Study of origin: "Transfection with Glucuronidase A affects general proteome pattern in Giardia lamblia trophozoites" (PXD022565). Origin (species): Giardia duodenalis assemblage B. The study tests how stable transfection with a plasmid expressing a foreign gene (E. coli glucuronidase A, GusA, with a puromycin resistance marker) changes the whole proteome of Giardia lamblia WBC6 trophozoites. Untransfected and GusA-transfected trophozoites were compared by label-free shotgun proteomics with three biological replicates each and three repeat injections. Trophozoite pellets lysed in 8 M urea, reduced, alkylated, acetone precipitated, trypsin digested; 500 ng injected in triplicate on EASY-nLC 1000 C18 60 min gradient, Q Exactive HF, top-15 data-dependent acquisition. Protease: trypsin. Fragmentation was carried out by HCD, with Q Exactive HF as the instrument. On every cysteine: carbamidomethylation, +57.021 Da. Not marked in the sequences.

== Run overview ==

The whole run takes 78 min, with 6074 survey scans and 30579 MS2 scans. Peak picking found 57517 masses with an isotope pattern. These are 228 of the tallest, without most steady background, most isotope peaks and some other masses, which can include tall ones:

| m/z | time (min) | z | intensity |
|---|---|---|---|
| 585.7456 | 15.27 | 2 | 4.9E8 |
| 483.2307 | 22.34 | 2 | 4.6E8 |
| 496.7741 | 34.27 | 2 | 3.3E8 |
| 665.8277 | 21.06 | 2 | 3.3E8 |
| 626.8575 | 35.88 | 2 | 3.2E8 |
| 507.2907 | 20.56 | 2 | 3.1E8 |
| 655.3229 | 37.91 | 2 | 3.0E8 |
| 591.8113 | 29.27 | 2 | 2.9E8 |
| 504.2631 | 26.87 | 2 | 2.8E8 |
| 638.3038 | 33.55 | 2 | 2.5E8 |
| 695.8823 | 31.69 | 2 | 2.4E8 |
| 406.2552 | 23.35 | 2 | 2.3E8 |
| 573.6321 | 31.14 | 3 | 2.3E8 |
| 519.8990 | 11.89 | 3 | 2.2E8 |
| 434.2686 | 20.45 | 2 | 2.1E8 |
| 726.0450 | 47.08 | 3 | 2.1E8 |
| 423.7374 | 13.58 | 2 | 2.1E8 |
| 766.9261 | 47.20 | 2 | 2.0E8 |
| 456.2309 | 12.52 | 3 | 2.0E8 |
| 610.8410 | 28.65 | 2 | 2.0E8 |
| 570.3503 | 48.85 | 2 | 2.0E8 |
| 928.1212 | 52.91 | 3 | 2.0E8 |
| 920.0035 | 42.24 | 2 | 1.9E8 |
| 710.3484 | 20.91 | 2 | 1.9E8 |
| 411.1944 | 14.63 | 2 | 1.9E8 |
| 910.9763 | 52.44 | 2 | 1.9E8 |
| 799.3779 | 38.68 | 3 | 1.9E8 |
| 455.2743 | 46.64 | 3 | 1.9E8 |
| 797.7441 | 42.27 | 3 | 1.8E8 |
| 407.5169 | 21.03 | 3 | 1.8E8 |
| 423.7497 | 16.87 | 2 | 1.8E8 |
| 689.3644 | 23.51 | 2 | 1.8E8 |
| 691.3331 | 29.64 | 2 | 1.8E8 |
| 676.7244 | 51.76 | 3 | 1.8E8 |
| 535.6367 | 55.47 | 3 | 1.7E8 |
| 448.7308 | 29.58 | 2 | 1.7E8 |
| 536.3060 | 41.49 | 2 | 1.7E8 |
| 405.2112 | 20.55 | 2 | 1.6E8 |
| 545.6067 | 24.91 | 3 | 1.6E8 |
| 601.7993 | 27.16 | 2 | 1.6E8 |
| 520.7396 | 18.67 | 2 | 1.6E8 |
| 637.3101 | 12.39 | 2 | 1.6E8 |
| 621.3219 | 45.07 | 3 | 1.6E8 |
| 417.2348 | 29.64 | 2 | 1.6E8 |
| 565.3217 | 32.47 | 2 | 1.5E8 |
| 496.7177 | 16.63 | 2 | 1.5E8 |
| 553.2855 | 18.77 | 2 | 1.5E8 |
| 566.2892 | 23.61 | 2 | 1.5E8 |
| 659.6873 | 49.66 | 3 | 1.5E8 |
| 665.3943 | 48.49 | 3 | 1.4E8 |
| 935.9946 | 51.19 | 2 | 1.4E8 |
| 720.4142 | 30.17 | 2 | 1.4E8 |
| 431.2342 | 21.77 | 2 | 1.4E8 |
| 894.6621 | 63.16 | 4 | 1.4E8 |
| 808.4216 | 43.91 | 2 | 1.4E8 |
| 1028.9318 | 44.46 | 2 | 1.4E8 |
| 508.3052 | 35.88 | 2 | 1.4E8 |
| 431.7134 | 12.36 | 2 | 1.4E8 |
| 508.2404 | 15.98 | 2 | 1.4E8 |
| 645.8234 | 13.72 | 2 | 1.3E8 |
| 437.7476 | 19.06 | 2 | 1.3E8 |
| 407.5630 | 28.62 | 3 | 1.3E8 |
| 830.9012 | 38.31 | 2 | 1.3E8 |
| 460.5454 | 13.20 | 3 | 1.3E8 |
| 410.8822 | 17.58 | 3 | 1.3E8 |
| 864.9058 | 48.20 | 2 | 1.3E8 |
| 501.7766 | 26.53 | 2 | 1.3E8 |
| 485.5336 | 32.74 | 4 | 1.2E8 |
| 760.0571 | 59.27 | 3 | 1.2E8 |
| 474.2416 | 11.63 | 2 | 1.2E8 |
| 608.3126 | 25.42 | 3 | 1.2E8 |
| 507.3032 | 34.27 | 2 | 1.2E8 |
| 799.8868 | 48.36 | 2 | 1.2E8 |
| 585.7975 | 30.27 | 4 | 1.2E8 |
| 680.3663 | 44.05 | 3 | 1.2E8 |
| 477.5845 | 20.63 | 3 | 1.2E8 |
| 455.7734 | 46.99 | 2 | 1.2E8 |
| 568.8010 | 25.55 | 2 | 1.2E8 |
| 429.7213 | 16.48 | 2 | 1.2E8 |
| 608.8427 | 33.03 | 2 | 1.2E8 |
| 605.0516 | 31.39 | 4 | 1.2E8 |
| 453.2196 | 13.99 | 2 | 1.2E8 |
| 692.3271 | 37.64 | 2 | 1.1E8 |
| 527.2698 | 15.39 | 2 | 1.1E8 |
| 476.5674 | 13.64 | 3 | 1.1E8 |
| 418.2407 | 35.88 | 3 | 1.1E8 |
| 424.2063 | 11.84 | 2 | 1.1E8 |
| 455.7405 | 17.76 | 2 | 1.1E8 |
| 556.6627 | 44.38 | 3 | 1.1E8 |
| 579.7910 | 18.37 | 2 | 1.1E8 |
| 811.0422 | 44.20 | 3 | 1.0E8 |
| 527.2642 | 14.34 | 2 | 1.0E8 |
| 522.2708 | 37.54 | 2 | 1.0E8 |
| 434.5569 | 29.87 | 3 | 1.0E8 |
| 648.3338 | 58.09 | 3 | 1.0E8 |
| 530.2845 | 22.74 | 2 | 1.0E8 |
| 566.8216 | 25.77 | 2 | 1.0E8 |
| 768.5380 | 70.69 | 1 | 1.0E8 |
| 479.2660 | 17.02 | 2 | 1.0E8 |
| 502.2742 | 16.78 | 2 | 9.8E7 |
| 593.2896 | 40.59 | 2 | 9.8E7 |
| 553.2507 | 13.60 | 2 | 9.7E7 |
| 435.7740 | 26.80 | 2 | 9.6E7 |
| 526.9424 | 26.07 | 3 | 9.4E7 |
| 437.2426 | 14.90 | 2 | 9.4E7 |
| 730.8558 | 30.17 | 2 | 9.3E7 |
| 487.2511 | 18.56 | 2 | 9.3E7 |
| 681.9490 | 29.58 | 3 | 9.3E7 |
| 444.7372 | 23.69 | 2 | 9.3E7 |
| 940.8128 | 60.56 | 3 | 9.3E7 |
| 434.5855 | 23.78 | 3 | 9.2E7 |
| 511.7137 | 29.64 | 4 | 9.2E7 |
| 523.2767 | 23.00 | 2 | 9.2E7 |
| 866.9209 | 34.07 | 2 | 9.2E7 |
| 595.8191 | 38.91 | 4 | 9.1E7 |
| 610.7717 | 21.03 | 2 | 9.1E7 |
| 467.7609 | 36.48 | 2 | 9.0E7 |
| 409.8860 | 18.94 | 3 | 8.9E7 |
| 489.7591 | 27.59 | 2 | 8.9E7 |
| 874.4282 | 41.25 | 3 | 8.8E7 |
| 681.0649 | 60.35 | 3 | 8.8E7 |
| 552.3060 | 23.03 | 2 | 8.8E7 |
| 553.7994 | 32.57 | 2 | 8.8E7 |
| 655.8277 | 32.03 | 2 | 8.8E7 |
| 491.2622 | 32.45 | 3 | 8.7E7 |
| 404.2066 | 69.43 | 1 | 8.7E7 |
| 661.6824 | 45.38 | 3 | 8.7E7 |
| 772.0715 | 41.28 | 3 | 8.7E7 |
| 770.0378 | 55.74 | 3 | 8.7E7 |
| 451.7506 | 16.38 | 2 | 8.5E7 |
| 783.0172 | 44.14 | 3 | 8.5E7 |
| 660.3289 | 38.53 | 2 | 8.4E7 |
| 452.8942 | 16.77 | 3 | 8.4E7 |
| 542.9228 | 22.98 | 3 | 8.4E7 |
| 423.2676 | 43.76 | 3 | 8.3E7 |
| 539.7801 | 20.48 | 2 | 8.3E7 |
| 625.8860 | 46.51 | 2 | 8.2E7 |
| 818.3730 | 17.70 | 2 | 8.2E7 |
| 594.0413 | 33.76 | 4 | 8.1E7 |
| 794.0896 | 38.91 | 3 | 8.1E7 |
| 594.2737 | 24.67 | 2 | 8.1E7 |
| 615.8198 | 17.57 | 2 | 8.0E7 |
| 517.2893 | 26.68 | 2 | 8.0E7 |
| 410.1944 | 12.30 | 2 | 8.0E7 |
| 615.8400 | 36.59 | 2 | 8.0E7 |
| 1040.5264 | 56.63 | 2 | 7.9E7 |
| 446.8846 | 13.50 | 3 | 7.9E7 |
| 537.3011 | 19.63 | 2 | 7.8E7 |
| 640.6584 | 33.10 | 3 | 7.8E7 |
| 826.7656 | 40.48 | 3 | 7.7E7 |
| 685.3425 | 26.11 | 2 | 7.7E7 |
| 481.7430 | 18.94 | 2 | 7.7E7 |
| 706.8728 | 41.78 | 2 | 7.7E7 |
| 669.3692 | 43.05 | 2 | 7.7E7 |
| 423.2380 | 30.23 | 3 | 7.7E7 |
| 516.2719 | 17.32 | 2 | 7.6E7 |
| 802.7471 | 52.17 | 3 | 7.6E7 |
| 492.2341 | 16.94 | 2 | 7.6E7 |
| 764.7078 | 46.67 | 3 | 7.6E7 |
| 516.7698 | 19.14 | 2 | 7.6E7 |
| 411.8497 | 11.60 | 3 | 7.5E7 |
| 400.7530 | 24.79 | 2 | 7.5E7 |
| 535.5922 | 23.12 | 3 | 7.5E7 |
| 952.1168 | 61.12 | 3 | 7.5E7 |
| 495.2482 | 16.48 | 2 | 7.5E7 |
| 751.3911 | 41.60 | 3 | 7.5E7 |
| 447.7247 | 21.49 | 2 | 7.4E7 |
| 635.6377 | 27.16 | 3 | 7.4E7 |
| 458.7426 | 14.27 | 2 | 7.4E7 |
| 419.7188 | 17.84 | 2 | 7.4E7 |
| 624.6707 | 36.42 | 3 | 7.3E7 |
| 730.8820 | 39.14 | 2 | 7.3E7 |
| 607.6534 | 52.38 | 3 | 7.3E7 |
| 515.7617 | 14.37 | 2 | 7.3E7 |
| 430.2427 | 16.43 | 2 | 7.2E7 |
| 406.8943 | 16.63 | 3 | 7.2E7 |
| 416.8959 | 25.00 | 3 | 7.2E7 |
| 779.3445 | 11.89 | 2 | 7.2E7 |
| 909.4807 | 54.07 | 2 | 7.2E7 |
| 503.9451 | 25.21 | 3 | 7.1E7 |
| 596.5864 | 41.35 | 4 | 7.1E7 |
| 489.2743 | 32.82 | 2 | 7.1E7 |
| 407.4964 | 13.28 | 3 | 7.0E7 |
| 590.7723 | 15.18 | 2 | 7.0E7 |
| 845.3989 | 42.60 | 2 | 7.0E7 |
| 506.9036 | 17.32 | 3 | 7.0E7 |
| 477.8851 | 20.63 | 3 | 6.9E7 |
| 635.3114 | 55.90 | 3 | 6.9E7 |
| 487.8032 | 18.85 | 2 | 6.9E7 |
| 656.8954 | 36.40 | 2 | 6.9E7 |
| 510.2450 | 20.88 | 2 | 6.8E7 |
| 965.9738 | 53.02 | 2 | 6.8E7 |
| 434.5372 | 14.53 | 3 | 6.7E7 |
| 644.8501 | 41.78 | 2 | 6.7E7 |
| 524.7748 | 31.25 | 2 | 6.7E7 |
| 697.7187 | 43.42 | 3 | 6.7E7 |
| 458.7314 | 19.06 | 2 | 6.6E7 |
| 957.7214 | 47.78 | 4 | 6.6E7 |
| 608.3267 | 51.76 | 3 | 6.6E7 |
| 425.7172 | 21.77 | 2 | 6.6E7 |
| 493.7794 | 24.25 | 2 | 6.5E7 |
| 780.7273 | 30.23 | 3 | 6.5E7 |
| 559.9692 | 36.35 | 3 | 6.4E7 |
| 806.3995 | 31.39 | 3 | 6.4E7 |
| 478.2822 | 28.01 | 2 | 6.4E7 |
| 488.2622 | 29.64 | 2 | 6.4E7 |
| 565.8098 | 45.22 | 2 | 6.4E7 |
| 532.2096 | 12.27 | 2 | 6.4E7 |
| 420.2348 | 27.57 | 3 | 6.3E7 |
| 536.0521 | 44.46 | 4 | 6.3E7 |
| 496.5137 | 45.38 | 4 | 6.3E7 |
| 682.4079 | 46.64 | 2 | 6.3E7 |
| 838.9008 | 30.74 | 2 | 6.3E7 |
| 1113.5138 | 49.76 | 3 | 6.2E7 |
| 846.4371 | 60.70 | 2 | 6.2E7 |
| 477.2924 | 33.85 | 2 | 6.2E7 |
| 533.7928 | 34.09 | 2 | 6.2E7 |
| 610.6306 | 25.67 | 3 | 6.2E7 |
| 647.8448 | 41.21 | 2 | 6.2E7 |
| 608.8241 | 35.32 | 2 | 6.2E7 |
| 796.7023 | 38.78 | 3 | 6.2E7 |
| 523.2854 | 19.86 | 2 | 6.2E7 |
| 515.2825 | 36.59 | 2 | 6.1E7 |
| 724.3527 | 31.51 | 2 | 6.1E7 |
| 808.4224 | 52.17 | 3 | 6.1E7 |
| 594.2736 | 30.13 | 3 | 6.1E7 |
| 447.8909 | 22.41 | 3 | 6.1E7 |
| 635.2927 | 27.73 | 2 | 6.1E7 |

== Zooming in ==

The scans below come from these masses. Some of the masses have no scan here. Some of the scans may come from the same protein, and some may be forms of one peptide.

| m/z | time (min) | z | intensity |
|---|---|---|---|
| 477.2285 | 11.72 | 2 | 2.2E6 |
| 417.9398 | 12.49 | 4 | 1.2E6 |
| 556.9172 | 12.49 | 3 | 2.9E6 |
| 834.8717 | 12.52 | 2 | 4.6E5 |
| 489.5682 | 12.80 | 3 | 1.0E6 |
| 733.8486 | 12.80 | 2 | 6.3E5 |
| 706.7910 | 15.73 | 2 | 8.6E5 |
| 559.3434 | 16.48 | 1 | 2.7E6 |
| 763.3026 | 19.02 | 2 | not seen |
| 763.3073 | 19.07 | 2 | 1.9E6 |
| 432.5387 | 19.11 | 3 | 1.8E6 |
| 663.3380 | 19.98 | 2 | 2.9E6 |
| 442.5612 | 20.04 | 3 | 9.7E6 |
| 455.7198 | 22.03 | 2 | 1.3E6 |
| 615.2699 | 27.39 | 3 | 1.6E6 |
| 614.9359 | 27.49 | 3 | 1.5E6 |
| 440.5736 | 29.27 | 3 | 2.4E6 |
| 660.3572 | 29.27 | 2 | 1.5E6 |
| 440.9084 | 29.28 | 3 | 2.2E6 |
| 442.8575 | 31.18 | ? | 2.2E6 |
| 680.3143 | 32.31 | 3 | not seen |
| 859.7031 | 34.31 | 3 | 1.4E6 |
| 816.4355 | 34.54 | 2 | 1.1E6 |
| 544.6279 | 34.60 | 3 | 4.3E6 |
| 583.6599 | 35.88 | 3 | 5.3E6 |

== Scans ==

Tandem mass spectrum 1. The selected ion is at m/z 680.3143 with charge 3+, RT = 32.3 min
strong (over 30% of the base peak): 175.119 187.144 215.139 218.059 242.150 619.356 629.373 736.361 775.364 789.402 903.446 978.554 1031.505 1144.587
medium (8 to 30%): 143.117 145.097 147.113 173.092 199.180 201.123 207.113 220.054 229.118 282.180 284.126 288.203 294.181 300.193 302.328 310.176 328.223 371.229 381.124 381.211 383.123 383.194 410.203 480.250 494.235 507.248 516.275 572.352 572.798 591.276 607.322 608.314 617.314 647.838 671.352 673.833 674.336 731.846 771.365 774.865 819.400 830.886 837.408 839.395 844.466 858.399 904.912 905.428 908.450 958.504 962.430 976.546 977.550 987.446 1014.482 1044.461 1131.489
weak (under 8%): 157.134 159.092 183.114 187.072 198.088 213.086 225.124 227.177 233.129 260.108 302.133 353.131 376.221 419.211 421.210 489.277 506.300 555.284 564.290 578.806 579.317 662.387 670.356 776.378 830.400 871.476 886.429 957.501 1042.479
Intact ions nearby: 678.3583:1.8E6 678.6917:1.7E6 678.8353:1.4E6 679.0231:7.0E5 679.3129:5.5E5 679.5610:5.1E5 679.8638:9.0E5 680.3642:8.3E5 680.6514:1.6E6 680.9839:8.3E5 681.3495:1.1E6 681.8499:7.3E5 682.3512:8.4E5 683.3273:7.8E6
Putative peptide: HGIGELETASGESYQGEFK (confidence 0.99)
Peak annotations:
* 147.113 = y1
* 294.181 = y2
* 480.250 = y4
* 608.314 = y5
* 771.365 = y6
* 858.399 = y7
* 987.446 = y8
* 1044.461 = y9
* 1131.489 = y10
* 494.235 = b5
* 607.322 = b6
* 736.361 = b7
* 837.408 = b8
* 419.211 = b8++
* 908.450 = b9
* 591.276 = b12++
* 819.400 = b8-H2O
* 410.203 = b8-H2O++

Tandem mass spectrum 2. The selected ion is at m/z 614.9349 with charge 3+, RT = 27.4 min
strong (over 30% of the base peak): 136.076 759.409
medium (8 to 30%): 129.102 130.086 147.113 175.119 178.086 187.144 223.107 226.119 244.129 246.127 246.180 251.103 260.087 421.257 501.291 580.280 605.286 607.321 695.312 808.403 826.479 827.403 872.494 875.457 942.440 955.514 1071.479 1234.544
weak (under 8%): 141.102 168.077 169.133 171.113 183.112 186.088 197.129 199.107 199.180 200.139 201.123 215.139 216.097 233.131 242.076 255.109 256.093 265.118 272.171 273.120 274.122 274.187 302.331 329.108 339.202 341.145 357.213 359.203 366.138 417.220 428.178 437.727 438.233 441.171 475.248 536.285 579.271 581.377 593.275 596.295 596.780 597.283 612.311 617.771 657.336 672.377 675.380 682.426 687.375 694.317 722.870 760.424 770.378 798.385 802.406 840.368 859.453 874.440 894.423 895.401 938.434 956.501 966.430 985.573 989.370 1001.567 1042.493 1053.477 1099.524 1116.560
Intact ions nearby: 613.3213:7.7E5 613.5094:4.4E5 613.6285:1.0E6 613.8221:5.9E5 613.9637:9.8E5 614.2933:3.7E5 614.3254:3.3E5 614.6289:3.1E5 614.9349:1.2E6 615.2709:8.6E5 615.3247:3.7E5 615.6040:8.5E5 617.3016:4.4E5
Putative peptide: YSDGSVYEGSWHNDVK (confidence 0.99)
Peak annotations:
* 147.113 = y1
* 246.180 = y2
* 475.248 = y4
* 612.311 = y5
* 798.385 = y6
* 942.440 = y8
* 1071.479 = y9
* 1234.544 = y10
* 617.771 = y10++
* 840.368 = y15++
* 251.103 = b2
* 129.102 = y1-H2O
* 130.086 = y1-NH3
* 1053.477 = y9-H2O
* 223.107 = a2
* 226.119 = internal GSV-H2O
* 242.076 = internal SDG-H2O
* 244.129 = internal GSV
* 260.087 = internal SDG
* 136.076 = Y immonium
Looks chimeric with: ISNLDNLTPSR, 2+, precursor 615.33. Ions: y1 175.119, b2 201.123, y3 359.203, y6 687.375, y7 802.406, y10 1116.560

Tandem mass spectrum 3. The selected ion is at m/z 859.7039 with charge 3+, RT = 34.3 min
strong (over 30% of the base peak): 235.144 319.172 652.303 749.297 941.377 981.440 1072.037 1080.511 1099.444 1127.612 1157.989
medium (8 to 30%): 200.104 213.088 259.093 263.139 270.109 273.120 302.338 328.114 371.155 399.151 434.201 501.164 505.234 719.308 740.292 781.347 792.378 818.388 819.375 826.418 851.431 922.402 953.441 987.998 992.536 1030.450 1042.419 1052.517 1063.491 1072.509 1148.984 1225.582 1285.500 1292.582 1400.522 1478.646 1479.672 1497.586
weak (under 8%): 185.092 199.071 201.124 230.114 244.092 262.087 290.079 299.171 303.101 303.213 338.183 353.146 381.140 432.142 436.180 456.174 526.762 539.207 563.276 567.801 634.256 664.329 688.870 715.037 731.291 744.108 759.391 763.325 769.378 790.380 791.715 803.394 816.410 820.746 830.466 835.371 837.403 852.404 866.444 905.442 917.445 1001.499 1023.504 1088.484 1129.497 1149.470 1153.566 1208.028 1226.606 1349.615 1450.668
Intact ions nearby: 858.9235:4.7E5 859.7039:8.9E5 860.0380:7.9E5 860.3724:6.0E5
Putative peptide: YVGNFRDEVPDGEGTCEFADGSR (confidence 0.99)
Peak annotations:
* 319.172 = y3
* 505.234 = y5
* 652.303 = y6
* 781.347 = y7
* 941.377 = y8
* 1042.419 = y9
* 1099.444 = y10
* 1285.500 = y12
* 1400.522 = y13
* 1497.586 = y14
* 749.297 = y14++
* 1157.989 = y21++
* 263.139 = b2
* 434.201 = b4
* 852.404 = b7
* 981.440 = b8
* 1080.511 = b9
* 1292.582 = b11
* 1349.615 = b12
* 1478.646 = b13
* 763.325 = y7-H2O
* 634.256 = y12-H2O++
* 740.292 = y14-H2O++
* 1148.984 = y21-H2O++
* 835.371 = b7-NH3
* 1063.491 = b9-NH3
* 1149.470 = b21-H2O++
* 235.144 = a2
* 953.441 = a8
* 1052.517 = a9
* 185.092 = internal PD-CO
* 213.088 = internal PD
* 244.092 = internal GEG
* 262.087 = internal TC
* 270.109 = internal PDG
* 290.079 = internal CE
* 399.151 = internal PDGE
* 456.174 = internal PDGEG

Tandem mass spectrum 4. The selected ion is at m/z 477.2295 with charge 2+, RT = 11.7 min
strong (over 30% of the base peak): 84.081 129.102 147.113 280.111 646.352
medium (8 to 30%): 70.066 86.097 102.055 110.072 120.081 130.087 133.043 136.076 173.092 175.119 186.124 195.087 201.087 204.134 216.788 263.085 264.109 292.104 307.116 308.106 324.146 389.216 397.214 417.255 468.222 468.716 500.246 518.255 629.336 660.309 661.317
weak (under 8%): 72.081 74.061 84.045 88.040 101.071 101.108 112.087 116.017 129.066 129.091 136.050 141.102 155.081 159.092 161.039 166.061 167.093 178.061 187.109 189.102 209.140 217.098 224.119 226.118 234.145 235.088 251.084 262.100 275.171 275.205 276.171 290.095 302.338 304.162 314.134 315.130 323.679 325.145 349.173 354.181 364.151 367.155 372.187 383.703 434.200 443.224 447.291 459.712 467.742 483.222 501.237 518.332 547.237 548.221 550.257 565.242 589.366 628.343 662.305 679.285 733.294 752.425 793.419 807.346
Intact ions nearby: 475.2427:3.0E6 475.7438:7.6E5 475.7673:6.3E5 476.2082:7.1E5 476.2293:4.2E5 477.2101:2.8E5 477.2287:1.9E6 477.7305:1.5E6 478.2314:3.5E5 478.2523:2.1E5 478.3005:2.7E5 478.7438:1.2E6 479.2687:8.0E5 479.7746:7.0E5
Putative peptide: CFKENAGK (confidence 0.99)
Peak annotations:
* 147.113 = y1
* 204.134 = y2
* 275.171 = y3
* 389.216 = y4
* 518.255 = y5
* 646.352 = y6
* 323.679 = y6++
* 793.419 = y7
* 397.214 = y7++
* 308.106 = b2
* 565.242 = b4
* 679.285 = b5
* 807.346 = b7
* 129.102 = y1-H2O
* 130.087 = y1-NH3
* 186.124 = y2-H2O
* 187.109 = y2-NH3
* 372.187 = y4-NH3
* 500.246 = y5-H2O
* 628.343 = y6-H2O
* 290.095 = b2-H2O
* 547.237 = b4-H2O
* 548.221 = b4-NH3
* 733.294 = b6-NH3
* 367.155 = b6-NH3++
* 133.043 = a1
* 280.111 = a2
* 468.222 = precursor-H2O++
* 468.716 = precursor-NH3++
* 101.071 = internal AG-CO
* 129.066 = internal AG
* 276.171 = internal FK
* 315.130 = internal ENA
* 443.224 = internal KENA
* 84.045 = E-H2O immonium
* 84.081 = K-NH3 immonium
* 101.108 = K immonium
* 102.055 = E immonium
* 120.081 = F immonium

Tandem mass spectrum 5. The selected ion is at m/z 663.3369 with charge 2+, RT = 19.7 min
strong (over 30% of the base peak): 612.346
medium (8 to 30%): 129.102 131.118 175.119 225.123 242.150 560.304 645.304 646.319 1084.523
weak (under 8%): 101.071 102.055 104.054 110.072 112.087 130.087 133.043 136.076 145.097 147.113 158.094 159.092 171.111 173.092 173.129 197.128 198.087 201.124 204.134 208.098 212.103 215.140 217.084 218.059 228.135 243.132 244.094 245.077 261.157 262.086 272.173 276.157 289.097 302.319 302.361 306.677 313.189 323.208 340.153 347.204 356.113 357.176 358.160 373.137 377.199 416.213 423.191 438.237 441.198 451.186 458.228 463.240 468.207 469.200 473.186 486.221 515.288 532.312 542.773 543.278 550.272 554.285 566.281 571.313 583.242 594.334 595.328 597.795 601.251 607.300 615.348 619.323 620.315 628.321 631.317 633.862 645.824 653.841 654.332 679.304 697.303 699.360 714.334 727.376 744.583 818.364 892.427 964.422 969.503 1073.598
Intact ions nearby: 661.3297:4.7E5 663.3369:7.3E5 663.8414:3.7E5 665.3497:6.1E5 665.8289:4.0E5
Putative peptide: LQDELDPPKDR (confidence 0.99)
Peak annotations:
* 175.119 = y1
* 515.288 = y4
* 612.346 = y5
* 306.677 = y5++
* 727.376 = y6
* 969.503 = y8
* 1084.523 = y9
* 542.773 = y9++
* 242.150 = b2
* 357.176 = b3
* 486.221 = b4
* 714.334 = b6
* 158.094 = y1-NH3
* 594.334 = y5-H2O
* 595.328 = y5-NH3
* 597.795 = y10-H2O++
* 225.123 = b2-NH3
* 340.153 = b3-NH3
* 468.207 = b4-H2O
* 469.200 = b4-NH3
* 697.303 = b6-NH3
* 458.228 = a4
* 654.332 = precursor-H2O++
* 215.140 = internal EL-CO
* 217.084 = internal DE-CO
* 243.132 = internal EL
* 244.094 = internal QD
* 245.077 = internal DE
* 323.208 = internal PPK
* 358.160 = internal DEL
* 373.137 = internal QDE
* 438.237 = internal DPPK
* 473.186 = internal DELD
* 101.071 = Q immonium
* 102.055 = E immonium
* 112.087 = R-NH3 immonium

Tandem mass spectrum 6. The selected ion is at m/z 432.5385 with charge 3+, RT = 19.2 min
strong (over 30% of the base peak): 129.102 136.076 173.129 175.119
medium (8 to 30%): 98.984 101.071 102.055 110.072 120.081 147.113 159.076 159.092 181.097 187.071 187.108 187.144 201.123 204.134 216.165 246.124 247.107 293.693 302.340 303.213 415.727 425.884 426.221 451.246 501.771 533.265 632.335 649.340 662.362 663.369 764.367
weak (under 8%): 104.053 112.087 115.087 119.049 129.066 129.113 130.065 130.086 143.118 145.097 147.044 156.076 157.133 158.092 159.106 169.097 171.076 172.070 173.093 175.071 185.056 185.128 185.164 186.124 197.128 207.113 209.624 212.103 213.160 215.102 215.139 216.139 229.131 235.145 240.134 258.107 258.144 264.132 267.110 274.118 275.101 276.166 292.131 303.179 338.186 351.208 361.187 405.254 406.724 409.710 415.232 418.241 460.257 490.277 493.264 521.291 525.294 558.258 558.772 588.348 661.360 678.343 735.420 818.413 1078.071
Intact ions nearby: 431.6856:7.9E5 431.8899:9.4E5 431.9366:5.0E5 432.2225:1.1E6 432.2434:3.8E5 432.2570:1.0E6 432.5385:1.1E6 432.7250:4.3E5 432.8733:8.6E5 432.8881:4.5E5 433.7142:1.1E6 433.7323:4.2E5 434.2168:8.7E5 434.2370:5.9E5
Putative peptide: YQGEWVDDKR (confidence 0.99)
Peak annotations:
* 175.119 = y1
* 303.213 = y2
* 418.241 = y3
* 209.624 = y3++
* 533.265 = y4
* 632.335 = y5
* 818.413 = y6
* 409.710 = y6++
* 292.131 = b2
* 158.092 = y1-NH3
* 558.258 = y9-NH3++
* 274.118 = b2-H2O
* 275.101 = b2-NH3
* 264.132 = a2
* 101.071 = Q immonium
* 102.055 = E immonium
* 112.087 = R-NH3 immonium
* 129.113 = R immonium
* 136.076 = Y immonium
* 159.092 = W immonium

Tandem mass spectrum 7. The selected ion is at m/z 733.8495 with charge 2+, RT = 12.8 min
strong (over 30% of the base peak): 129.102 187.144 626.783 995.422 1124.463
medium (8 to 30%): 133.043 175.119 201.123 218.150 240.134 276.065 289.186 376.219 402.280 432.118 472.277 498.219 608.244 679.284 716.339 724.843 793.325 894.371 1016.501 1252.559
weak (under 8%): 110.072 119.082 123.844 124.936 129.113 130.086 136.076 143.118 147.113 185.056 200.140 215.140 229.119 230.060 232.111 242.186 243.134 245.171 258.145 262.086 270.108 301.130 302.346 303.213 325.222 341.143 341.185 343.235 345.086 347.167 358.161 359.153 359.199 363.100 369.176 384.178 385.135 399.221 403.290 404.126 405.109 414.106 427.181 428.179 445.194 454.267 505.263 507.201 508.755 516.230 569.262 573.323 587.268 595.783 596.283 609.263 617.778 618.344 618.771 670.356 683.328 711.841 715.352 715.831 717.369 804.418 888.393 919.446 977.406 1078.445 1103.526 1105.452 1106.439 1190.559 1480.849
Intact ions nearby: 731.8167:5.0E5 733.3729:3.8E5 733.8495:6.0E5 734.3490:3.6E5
Putative peptide: TLKETTNATCGDR (confidence 0.99)
Peak annotations:
* 175.119 = y1
* 347.167 = y3
* 507.201 = y4
* 608.244 = y5
* 679.284 = y6
* 793.325 = y7
* 894.371 = y8
* 995.422 = y9
* 498.219 = y9++
* 1124.463 = y10
* 1252.559 = y11
* 626.783 = y11++
* 683.328 = y12++
* 215.140 = b2
* 343.235 = b3
* 472.277 = b4
* 573.323 = b5
* 977.406 = y9-H2O
* 617.778 = y11-H2O++
* 325.222 = b3-H2O
* 454.267 = b4-H2O
* 187.144 = a2
* 724.843 = precursor-H2O++
* 240.134 = internal KE-H2O
* 242.186 = internal LK
* 258.145 = internal KE
* 262.086 = internal TC
* 129.113 = R immonium
* 133.043 = C(cam) immonium
Looks chimeric with: CDSSPDSAEDVRK, 2+, precursor 733.31. Ions: y1 147.113, b2 276.065, y2 303.213, y3 402.280, y7 804.418, y8 919.446, y9 1016.501, y10 1103.526, y11 1190.559

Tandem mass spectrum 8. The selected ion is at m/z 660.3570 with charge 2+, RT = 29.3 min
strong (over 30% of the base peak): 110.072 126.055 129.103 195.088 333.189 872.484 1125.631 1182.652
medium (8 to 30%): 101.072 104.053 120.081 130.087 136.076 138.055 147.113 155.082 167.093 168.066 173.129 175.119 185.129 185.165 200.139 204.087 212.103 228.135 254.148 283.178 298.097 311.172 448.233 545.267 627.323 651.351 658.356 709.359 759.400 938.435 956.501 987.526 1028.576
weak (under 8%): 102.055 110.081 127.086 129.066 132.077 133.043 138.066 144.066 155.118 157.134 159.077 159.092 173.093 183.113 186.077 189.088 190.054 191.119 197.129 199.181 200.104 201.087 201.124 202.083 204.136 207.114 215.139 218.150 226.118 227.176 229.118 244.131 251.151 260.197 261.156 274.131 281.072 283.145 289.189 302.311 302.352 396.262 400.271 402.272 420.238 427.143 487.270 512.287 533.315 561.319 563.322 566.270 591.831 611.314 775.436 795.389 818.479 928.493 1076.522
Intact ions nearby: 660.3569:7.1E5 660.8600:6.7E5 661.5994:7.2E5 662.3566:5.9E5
Putative peptide: HGPGVLTLPDGTR (confidence 0.99)
Peak annotations:
* 175.119 = y1
* 333.189 = y3
* 545.267 = y5
* 658.356 = y6
* 759.400 = y7
* 1028.576 = y10
* 1125.631 = y11
* 563.322 = y11++
* 1182.652 = y12
* 591.831 = y12++
* 195.088 = b2
* 448.233 = b5
* 561.319 = b6
* 987.526 = b10
* 274.131 = b3-H2O
* 167.093 = a2
* 420.238 = a5
* 651.351 = precursor-H2O++
* 127.086 = internal GP-CO
* 155.082 = internal GP
* 159.077 = internal GT
* 197.129 = internal LT-H2O
* 212.103 = internal GPG
* 215.139 = internal LT
* 311.172 = internal GPGV
* 110.072 = H immonium

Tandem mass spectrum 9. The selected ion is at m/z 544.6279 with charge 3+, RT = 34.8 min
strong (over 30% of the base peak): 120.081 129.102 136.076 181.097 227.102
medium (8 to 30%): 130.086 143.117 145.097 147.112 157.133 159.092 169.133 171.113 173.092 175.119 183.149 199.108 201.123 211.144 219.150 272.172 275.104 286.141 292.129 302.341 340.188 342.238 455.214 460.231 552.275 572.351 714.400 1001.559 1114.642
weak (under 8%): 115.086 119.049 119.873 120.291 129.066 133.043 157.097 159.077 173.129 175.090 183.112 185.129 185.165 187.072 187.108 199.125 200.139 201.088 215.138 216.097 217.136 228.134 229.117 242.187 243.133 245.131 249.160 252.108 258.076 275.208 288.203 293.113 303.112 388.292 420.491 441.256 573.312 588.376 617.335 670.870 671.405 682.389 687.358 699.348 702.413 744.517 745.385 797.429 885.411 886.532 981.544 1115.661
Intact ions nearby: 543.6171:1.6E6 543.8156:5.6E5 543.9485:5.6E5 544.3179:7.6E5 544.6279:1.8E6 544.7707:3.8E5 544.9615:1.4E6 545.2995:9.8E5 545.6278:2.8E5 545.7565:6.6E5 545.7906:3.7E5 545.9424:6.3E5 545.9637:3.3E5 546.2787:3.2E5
Putative peptide: YQPEIDALNAEIKK (confidence 0.99)
Peak annotations:
* 147.112 = y1
* 275.208 = y2
* 388.292 = y3
* 588.376 = y5
* 702.413 = y6
* 886.532 = y8
* 1001.559 = y9
* 1114.642 = y10
* 670.870 = y12++
* 292.129 = b2
* 129.102 = y1-H2O
* 130.086 = y1-NH3
* 275.104 = b2-NH3
* 340.188 = internal PEI
* 455.214 = internal PEID
* 136.076 = Y immonium

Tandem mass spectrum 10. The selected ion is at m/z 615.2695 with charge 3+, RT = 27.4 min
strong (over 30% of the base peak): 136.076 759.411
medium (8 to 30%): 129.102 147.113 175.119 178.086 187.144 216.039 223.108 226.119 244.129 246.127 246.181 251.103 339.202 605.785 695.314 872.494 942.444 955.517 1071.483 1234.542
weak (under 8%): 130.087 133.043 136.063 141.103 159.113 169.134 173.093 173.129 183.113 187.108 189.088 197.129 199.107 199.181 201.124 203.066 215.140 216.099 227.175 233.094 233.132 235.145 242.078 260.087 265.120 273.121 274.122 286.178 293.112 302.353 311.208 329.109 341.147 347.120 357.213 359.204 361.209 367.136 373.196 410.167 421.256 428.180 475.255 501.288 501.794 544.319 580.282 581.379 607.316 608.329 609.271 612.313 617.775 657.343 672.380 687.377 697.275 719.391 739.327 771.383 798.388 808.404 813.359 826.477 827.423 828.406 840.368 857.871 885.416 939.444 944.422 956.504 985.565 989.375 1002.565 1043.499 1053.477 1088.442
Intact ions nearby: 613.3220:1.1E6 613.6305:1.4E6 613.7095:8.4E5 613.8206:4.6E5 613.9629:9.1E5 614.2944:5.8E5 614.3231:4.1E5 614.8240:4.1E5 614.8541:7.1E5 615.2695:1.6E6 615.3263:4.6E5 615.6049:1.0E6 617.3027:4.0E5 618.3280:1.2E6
Putative peptide: YSDGSVYEGSWHNDVK as its M+1 isotope (confidence 0.99)
Peak annotations:
* 147.113 = y1
* 246.181 = y2
* 361.209 = y3
* 475.255 = y4
* 612.313 = y5
* 798.388 = y6
* 885.416 = y7
* 942.444 = y8
* 1071.483 = y9
* 1234.542 = y10
* 617.775 = y10++
* 739.327 = y13++
* 840.368 = y15++
* 251.103 = b2
* 129.102 = y1-H2O
* 130.087 = y1-NH3
* 1053.477 = y9-H2O
* 233.094 = b2-H2O
* 223.108 = a2
* 226.119 = internal GSV-H2O
* 242.078 = internal SDG-H2O
* 244.129 = internal GSV
* 260.087 = internal SDG
* 347.120 = internal SDGS
* 367.136 = internal HND
* 136.076 = Y immonium

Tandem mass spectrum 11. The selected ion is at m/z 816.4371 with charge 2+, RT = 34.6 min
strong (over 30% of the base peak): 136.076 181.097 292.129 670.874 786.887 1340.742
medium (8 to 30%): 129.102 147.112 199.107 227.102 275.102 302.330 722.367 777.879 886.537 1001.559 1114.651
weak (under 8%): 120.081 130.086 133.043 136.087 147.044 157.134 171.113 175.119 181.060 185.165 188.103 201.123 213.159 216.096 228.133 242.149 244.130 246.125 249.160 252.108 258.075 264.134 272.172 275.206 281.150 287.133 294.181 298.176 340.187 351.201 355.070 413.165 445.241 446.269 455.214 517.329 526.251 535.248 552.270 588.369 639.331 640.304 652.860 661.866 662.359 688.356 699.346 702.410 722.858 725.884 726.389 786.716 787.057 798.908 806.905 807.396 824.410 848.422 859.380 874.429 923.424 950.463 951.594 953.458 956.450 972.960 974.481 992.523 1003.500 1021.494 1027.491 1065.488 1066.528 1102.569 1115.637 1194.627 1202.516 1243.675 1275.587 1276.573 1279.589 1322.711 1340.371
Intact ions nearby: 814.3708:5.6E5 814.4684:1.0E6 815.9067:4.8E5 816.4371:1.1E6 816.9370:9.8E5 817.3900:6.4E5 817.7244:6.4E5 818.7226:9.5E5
Same neutral mass as scan 9, at another charge and at about the same time. Shared peaks include scan 9's y1, y2, y5, y6, y8, y9, y10 and y12++.
Putative peptide: YQPEIDALNAEIKK (confidence 0.99)
Peak annotations:
* 147.112 = y1
* 275.206 = y2
* 517.329 = y4
* 588.369 = y5
* 702.410 = y6
* 886.537 = y8
* 1001.559 = y9
* 1114.651 = y10
* 1243.675 = y11
* 1340.742 = y12
* 670.874 = y12++
* 292.129 = b2
* 129.102 = y1-H2O
* 130.086 = y1-NH3
* 1322.711 = y12-H2O
* 661.866 = y12-H2O++
* 662.359 = y12-NH3++
* 726.389 = y13-NH3++
* 275.102 = b2-NH3
* 264.134 = a2
* 340.187 = internal PEI
* 455.214 = internal PEID
* 526.251 = internal PEIDA
* 639.331 = internal PEIDAL
* 136.076 = Y immonium

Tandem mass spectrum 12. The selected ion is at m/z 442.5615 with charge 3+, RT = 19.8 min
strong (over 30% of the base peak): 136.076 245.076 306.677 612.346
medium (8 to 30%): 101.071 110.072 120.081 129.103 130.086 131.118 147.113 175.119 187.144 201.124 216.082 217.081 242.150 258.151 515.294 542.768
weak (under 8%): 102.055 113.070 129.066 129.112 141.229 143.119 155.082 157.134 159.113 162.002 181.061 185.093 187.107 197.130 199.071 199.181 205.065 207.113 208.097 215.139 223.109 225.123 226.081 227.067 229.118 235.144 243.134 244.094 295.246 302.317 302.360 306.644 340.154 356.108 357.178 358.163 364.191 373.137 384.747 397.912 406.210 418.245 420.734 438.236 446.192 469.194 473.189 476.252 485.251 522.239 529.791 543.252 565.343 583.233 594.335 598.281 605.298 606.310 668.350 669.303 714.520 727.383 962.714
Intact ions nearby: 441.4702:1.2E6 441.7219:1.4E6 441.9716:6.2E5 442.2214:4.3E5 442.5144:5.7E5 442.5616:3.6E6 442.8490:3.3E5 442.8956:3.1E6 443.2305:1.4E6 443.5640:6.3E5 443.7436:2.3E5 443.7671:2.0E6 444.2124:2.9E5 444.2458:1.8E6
Same neutral mass as scan 5, in a different charge state and at about the same time. Recurring here: scan 5's b2, b3, y1, y4, y5, y5++ and y9++.
Putative peptide: LQDELDPPKDR (confidence 0.99)
Peak annotations:
* 175.119 = y1
* 418.245 = y3
* 515.294 = y4
* 258.151 = y4++
* 612.346 = y5
* 306.677 = y5++
* 364.191 = y6++
* 420.734 = y7++
* 485.251 = y8++
* 542.768 = y9++
* 242.150 = b2
* 357.178 = b3
* 594.335 = y5-H2O
* 476.252 = y8-H2O++
* 598.281 = y10-NH3++
* 225.123 = b2-NH3
* 340.154 = b3-NH3
* 469.194 = b4-NH3
* 201.124 = internal LD-CO
* 215.139 = internal EL-CO
* 217.081 = internal DE-CO
* 227.067 = internal DE-H2O
* 229.118 = internal LD
* 243.134 = internal EL
* 244.094 = internal QD
* 245.076 = internal DE
* 358.163 = internal DEL
* 373.137 = internal QDE
* 438.236 = internal DPPK
* 473.189 = internal DELD
* 101.071 = Q immonium
* 102.055 = E immonium
* 129.112 = R immonium

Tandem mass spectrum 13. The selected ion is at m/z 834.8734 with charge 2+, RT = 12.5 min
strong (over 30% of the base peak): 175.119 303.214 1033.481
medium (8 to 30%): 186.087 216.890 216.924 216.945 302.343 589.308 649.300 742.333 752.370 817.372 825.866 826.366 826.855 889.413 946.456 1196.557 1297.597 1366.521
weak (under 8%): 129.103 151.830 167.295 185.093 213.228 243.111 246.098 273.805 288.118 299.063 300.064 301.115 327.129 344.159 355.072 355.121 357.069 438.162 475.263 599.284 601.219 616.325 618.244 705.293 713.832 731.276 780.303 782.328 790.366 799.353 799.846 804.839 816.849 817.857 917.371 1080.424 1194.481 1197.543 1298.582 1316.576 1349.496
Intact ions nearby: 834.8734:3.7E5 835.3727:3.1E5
Putative peptide: ANGETYSGHYNGDKR (confidence 0.99)
Peak annotations:
* 175.119 = y1
* 303.214 = y2
* 475.263 = y4
* 589.308 = y5
* 752.370 = y6
* 889.413 = y7
* 946.456 = y8
* 1033.481 = y9
* 1196.557 = y10
* 1297.597 = y11
* 649.300 = y11++
* 713.832 = y12++
* 742.333 = y13++
* 799.353 = y14++
* 186.087 = b2
* 243.111 = b3
* 780.303 = b8
* 917.371 = b9
* 1080.424 = b10
* 1194.481 = b11
* 1366.521 = b13
* 355.121 = b4-NH3
* 618.244 = b6-H2O
* 705.293 = b7-H2O
* 1349.496 = b13-NH3
* 825.866 = precursor-H2O++
* 826.366 = precursor-NH3++
* 288.118 = internal GET
* 301.115 = internal NGE

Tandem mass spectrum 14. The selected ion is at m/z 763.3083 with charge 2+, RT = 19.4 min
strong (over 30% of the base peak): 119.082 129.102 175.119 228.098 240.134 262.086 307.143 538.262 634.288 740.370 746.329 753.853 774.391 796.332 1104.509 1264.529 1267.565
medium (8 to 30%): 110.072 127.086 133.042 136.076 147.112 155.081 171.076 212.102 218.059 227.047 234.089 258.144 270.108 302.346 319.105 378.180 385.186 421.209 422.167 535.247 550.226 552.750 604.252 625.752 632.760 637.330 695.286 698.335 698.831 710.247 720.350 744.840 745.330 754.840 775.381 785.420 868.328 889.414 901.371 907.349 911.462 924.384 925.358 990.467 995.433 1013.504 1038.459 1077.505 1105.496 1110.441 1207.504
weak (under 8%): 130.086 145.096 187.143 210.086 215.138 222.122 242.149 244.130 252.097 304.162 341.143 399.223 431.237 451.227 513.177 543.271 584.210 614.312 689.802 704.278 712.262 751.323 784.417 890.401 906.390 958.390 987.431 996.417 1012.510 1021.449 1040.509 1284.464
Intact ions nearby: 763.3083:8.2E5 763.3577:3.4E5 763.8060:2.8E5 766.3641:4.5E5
Putative peptide: TCGPDAQTCLDCK (confidence 0.99)
Peak annotations:
* 147.112 = y1
* 307.143 = y2
* 422.167 = y3
* 535.247 = y4
* 695.286 = y5
* 796.332 = y6
* 924.384 = y7
* 995.433 = y8
* 1110.441 = y9
* 1207.504 = y10
* 604.252 = y10++
* 1264.529 = y11
* 632.760 = y11++
* 262.086 = b2
* 319.105 = b3
* 129.102 = y1-H2O
* 130.086 = y1-NH3
* 906.390 = y7-H2O
* 907.349 = y7-NH3
* 704.278 = y12-NH3++
* 513.177 = b5-H2O
* 584.210 = b6-H2O
* 712.262 = b7-H2O
* 234.089 = a2
* 270.108 = internal GPD
* 341.143 = internal GPDA
* 133.042 = C(cam) immonium
Looks chimeric with: EKYNTDHVSFER, 2+, precursor 762.86. Ions: y1 175.119, b2 258.144, y2 304.162, b3 421.209, y3 451.227, y4 538.262, y5 637.330, b6 751.323, y6 774.391, y7 889.414, y8 990.467, y9 1104.509, y10 1267.565

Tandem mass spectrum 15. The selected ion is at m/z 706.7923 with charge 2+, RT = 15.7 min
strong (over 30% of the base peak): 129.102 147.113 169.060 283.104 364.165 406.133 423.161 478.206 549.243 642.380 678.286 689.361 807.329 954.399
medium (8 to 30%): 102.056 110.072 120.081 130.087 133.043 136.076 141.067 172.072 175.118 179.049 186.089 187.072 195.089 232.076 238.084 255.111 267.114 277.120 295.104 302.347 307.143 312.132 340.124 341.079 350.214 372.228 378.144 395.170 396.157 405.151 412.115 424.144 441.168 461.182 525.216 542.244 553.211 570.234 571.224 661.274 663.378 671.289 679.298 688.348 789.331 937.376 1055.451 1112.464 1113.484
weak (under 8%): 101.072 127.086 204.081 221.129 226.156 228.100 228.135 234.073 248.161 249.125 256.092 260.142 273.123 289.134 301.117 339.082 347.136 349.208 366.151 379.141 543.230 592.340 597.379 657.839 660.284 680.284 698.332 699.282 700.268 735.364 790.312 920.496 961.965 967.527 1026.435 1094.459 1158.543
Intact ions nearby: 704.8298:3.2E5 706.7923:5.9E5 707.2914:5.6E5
Putative peptide: EGNGTFEEANGCK (confidence 0.99)
Peak annotations:
* 147.113 = y1
* 307.143 = y2
* 364.165 = y3
* 478.206 = y4
* 549.243 = y5
* 678.286 = y6
* 807.329 = y7
* 954.399 = y8
* 1055.451 = y9
* 1112.464 = y10
* 187.072 = b2
* 301.117 = b3
* 129.102 = y1-H2O
* 130.087 = y1-NH3
* 289.134 = y2-H2O
* 347.136 = y3-NH3
* 461.182 = y4-NH3
* 660.284 = y6-H2O
* 790.312 = y7-NH3
* 937.376 = y8-NH3
* 1094.459 = y10-H2O
* 169.060 = b2-H2O
* 283.104 = b3-H2O
* 340.124 = b4-H2O
* 441.168 = b5-H2O
* 102.056 = a1
* 273.123 = a3
* 172.072 = internal GN
* 186.089 = internal AN
* 221.129 = internal TF-CO
* 249.125 = internal TF
* 277.120 = internal FE
* 120.081 = F immonium
* 133.043 = C(cam) immonium

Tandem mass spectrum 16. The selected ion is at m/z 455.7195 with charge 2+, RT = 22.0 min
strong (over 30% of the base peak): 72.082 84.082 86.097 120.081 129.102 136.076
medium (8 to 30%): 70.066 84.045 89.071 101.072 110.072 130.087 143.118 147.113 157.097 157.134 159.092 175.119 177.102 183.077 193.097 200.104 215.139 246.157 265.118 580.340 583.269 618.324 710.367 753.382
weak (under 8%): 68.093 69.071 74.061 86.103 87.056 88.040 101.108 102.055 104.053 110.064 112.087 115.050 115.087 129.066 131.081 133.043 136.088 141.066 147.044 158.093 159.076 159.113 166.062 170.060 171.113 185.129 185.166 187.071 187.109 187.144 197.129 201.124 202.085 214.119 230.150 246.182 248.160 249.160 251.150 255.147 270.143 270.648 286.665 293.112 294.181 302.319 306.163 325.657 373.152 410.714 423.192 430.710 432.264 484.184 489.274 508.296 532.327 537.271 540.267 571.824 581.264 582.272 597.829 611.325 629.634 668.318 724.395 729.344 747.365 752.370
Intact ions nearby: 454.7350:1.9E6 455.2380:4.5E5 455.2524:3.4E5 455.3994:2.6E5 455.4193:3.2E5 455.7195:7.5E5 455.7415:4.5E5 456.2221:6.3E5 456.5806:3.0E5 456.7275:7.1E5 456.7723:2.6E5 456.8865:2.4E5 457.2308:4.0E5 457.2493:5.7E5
Putative peptide: YEGEWVK (confidence 0.98)
Peak annotations:
* 147.113 = y1
* 246.182 = y2
* 432.264 = y3
* 618.324 = y5
* 747.365 = y6
* 293.112 = b2
* 129.102 = y1-H2O
* 130.087 = y1-NH3
* 265.118 = a2
* 373.152 = internal GEW
* 72.082 = V immonium
* 84.045 = E-H2O immonium
* 84.082 = K-NH3 immonium
* 101.108 = K immonium
* 102.055 = E immonium
* 136.076 = Y immonium
* 159.092 = W immonium

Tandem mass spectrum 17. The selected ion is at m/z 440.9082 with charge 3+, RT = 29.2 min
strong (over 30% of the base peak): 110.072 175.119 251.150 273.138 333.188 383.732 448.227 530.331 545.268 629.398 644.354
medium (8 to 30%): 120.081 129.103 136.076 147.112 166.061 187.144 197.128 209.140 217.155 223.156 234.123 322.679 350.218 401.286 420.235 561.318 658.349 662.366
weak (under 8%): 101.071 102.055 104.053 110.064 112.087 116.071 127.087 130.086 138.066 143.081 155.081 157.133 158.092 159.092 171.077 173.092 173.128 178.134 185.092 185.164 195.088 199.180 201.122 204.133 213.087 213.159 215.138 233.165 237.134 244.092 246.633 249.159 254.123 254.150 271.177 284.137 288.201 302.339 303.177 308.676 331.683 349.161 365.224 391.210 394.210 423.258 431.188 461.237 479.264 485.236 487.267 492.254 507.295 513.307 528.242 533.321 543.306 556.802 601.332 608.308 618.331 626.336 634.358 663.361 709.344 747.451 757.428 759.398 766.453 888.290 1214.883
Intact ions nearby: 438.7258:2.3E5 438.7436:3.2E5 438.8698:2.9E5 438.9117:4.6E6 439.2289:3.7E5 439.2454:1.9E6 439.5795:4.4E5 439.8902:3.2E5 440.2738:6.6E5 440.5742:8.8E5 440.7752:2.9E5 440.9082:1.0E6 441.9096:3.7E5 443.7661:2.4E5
Putative peptide: HGPGVLTLPDGTR as its M+1 isotope (confidence 0.99)
Peak annotations:
* 175.119 = y1
* 333.188 = y3
* 545.268 = y5
* 273.138 = y5++
* 658.349 = y6
* 759.398 = y7
* 195.088 = b2
* 349.161 = b4
* 448.227 = b5
* 561.318 = b6
* 662.366 = b7
* 331.683 = b7++
* 158.092 = y1-NH3
* 431.188 = y4-NH3
* 528.242 = y5-NH3
* 543.306 = b6-H2O
* 644.354 = b7-H2O
* 322.679 = b7-H2O++
* 757.428 = b8-H2O
* 420.235 = a5
* 533.321 = a6
* 127.087 = internal GP-CO
* 155.081 = internal GP
* 185.092 = internal PD-CO
* 185.164 = internal VL-CO
* 187.144 = internal LT-CO
* 197.128 = internal LT-H2O
* 213.087 = internal PD
* 213.159 = internal VL
* 215.138 = internal LT
* 254.150 = internal PGV
* 110.072 = H immonium
* 112.087 = R-NH3 immonium

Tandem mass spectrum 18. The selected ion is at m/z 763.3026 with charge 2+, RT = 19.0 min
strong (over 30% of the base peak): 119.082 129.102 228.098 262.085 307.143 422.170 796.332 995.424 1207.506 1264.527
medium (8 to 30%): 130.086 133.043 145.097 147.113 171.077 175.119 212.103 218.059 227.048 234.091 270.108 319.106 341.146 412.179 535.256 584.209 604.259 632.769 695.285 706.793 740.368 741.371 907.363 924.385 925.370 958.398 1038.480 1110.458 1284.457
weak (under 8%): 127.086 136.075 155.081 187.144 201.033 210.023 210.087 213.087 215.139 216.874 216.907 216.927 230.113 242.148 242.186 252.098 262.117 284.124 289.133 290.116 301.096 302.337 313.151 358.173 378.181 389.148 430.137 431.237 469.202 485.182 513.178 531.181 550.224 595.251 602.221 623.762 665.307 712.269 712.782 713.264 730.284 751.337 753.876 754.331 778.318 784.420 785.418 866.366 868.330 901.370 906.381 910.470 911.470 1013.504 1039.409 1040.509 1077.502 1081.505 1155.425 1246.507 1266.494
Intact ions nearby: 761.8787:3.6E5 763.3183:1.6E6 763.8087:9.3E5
Same precursor as scan 14 and at about the same time. Recurring here: that scan's y6, y7, y8, y9, y10, y10++, y11 and y11++.
Putative peptide: TCGPDAQTCLDCK (confidence 0.90)
Peak annotations:
* 147.113 = y1
* 307.143 = y2
* 422.170 = y3
* 535.256 = y4
* 695.285 = y5
* 796.332 = y6
* 924.385 = y7
* 995.424 = y8
* 1110.458 = y9
* 1207.506 = y10
* 604.259 = y10++
* 1264.527 = y11
* 632.769 = y11++
* 712.782 = y12++
* 262.085 = b2
* 319.106 = b3
* 531.181 = b5
* 602.221 = b6
* 730.284 = b7
* 129.102 = y1-H2O
* 130.086 = y1-NH3
* 289.133 = y2-H2O
* 290.116 = y2-NH3
* 778.318 = y6-H2O
* 906.381 = y7-H2O
* 907.363 = y7-NH3
* 595.251 = y10-H2O++
* 1246.507 = y11-H2O
* 623.762 = y11-H2O++
* 301.096 = b3-H2O
* 513.178 = b5-H2O
* 584.209 = b6-H2O
* 712.269 = b7-H2O
* 713.264 = b7-NH3
* 234.091 = a2
* 127.086 = internal GP-CO
* 155.081 = internal GP
* 212.103 = internal QT-H2O
* 213.087 = internal PD
* 218.059 = internal CG
* 230.113 = internal QT
* 270.108 = internal GPD
* 284.124 = internal PDA
* 341.146 = internal GPDA
* 389.148 = internal CLD
* 430.137 = internal CGPD
* 133.043 = C(cam) immonium

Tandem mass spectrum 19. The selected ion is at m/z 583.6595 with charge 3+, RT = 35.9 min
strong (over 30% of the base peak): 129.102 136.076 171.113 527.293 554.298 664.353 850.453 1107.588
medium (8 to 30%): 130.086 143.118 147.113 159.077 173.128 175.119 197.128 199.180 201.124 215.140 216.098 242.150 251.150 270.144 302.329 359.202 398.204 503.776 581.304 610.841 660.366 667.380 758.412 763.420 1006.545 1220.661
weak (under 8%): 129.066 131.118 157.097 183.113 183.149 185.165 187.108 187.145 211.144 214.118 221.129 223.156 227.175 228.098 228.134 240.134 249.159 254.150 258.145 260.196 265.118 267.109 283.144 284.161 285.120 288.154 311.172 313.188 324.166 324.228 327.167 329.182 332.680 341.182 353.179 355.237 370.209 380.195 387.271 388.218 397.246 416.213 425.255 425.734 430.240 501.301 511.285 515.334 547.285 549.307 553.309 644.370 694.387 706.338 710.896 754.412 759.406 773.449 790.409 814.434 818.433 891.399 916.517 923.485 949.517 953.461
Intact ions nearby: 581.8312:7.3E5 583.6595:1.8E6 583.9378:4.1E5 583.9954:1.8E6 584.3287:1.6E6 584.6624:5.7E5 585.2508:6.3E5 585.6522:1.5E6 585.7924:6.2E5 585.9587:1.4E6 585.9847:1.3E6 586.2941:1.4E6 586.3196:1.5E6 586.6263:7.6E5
Putative peptide: LGASSLITGVSVHPAPSR (confidence 0.99)
Peak annotations:
* 175.119 = y1
* 359.202 = y3
* 430.240 = y4
* 527.293 = y5
* 664.353 = y6
* 332.680 = y6++
* 763.420 = y7
* 850.453 = y8
* 425.734 = y8++
* 949.517 = y9
* 1006.545 = y10
* 503.776 = y10++
* 1107.588 = y11
* 554.298 = y11++
* 1220.661 = y12
* 610.841 = y12++
* 667.380 = y13++
* 710.896 = y14++
* 754.412 = y15++
* 171.113 = b2
* 242.150 = b3
* 329.182 = b4
* 416.213 = b5
* 660.366 = b14++
* 324.166 = y6-NH3++
* 311.172 = b4-H2O
* 398.204 = b5-H2O
* 511.285 = b6-H2O
* 143.118 = a2
* 388.218 = a5
* 129.066 = internal GA
* 129.102 = internal GV-CO
* 157.097 = internal GV
* 159.077 = internal AS
* 173.128 = internal SL-CO
* 183.113 = internal SL-H2O
* 187.108 = internal VS
* 187.145 = internal IT-CO
* 197.128 = internal IT-H2O
* 199.180 = internal LI-CO
* 201.124 = internal SL
* 215.140 = internal IT
* 216.098 = internal GAS
* 227.175 = internal LI
* 240.134 = internal TGV-H2O
* 258.145 = internal TGV
* 270.144 = internal SSL-H2O
* 288.154 = internal SSL
* 353.179 = internal PAPS

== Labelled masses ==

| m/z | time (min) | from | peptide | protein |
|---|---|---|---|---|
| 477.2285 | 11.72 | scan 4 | CFKENAGK | - |
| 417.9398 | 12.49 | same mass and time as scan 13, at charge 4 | ANGETYSGHYNGDKR | Putative Phosphatidylinositol-4-phosphate 5-kinase (A0A132NPW1) |
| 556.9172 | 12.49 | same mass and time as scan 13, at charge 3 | ANGETYSGHYNGDKR | Putative Phosphatidylinositol-4-phosphate 5-kinase (A0A132NPW1) |
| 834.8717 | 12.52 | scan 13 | ANGETYSGHYNGDKR | Putative Phosphatidylinositol-4-phosphate 5-kinase (A0A132NPW1) |
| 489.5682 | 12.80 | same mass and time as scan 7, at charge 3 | TLKETTNATCGDR | Putative Phosphatidylinositol-4-phosphate 5-kinase (A0A132NPW1) |
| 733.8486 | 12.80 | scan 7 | TLKETTNATCGDR | Putative Phosphatidylinositol-4-phosphate 5-kinase (A0A132NPW1) |
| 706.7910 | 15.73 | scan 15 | EGNGTFEEANGCK | Putative Phosphatidylinositol-4-phosphate 5-kinase (A0A132NPW1) |
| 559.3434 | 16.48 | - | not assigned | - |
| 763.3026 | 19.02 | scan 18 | TCGPDAQTCLDCK | - |
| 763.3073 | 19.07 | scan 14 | TCGPDAQTCLDCK | - |
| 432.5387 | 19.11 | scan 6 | YQGEWVDDKR | Putative Phosphatidylinositol-4-phosphate 5-kinase (A0A132NPW1) |
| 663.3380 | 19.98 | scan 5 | LQDELDPPKDR | - |
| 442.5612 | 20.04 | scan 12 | LQDELDPPKDR | - |
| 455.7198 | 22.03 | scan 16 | YEGEWVK | Putative Phosphatidylinositol-4-phosphate 5-kinase (A0A132NPW1) |
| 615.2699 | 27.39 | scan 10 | YSDGSVYEGSWHNDVK as its M+1 isotope | Putative Phosphatidylinositol-4-phosphate 5-kinase (A0A132NPW1) |
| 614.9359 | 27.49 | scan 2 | YSDGSVYEGSWHNDVK | Putative Phosphatidylinositol-4-phosphate 5-kinase (A0A132NPW1) |
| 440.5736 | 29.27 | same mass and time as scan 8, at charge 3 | HGPGVLTLPDGTR | Putative Phosphatidylinositol-4-phosphate 5-kinase (A0A132NPW1) |
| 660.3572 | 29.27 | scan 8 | HGPGVLTLPDGTR | Putative Phosphatidylinositol-4-phosphate 5-kinase (A0A132NPW1) |
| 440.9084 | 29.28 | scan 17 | HGPGVLTLPDGTR as its M+1 isotope | Putative Phosphatidylinositol-4-phosphate 5-kinase (A0A132NPW1) |
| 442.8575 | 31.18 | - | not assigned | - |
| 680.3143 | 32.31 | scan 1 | HGIGELETASGESYQGEFK | Putative Phosphatidylinositol-4-phosphate 5-kinase (A0A132NPW1) |
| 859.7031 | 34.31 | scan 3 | YVGNFRDEVPDGEGTCEFADGSR | Putative Phosphatidylinositol-4-phosphate 5-kinase (A0A132NPW1) |
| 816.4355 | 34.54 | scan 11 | YQPEIDALNAEIKK | - |
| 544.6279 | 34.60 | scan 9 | YQPEIDALNAEIKK | - |
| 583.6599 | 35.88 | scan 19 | LGASSLITGVSVHPAPSR | Putative Phosphatidylinositol-4-phosphate 5-kinase (A0A132NPW1) |

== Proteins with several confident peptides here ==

- Scans 1, 2, 3, 6, 7, 8, 10, 13, 15, 16, 17 and 19: 10 peptides of Putative Phosphatidylinositol-4-phosphate 5-kinase (QR46_3973, A0A132NPW1). These scans cover residues 38-50, 61-79, 144-173, 212-221, 274-286, 352-366, 390-402, 443-458 and 511-528 of its 571 residues.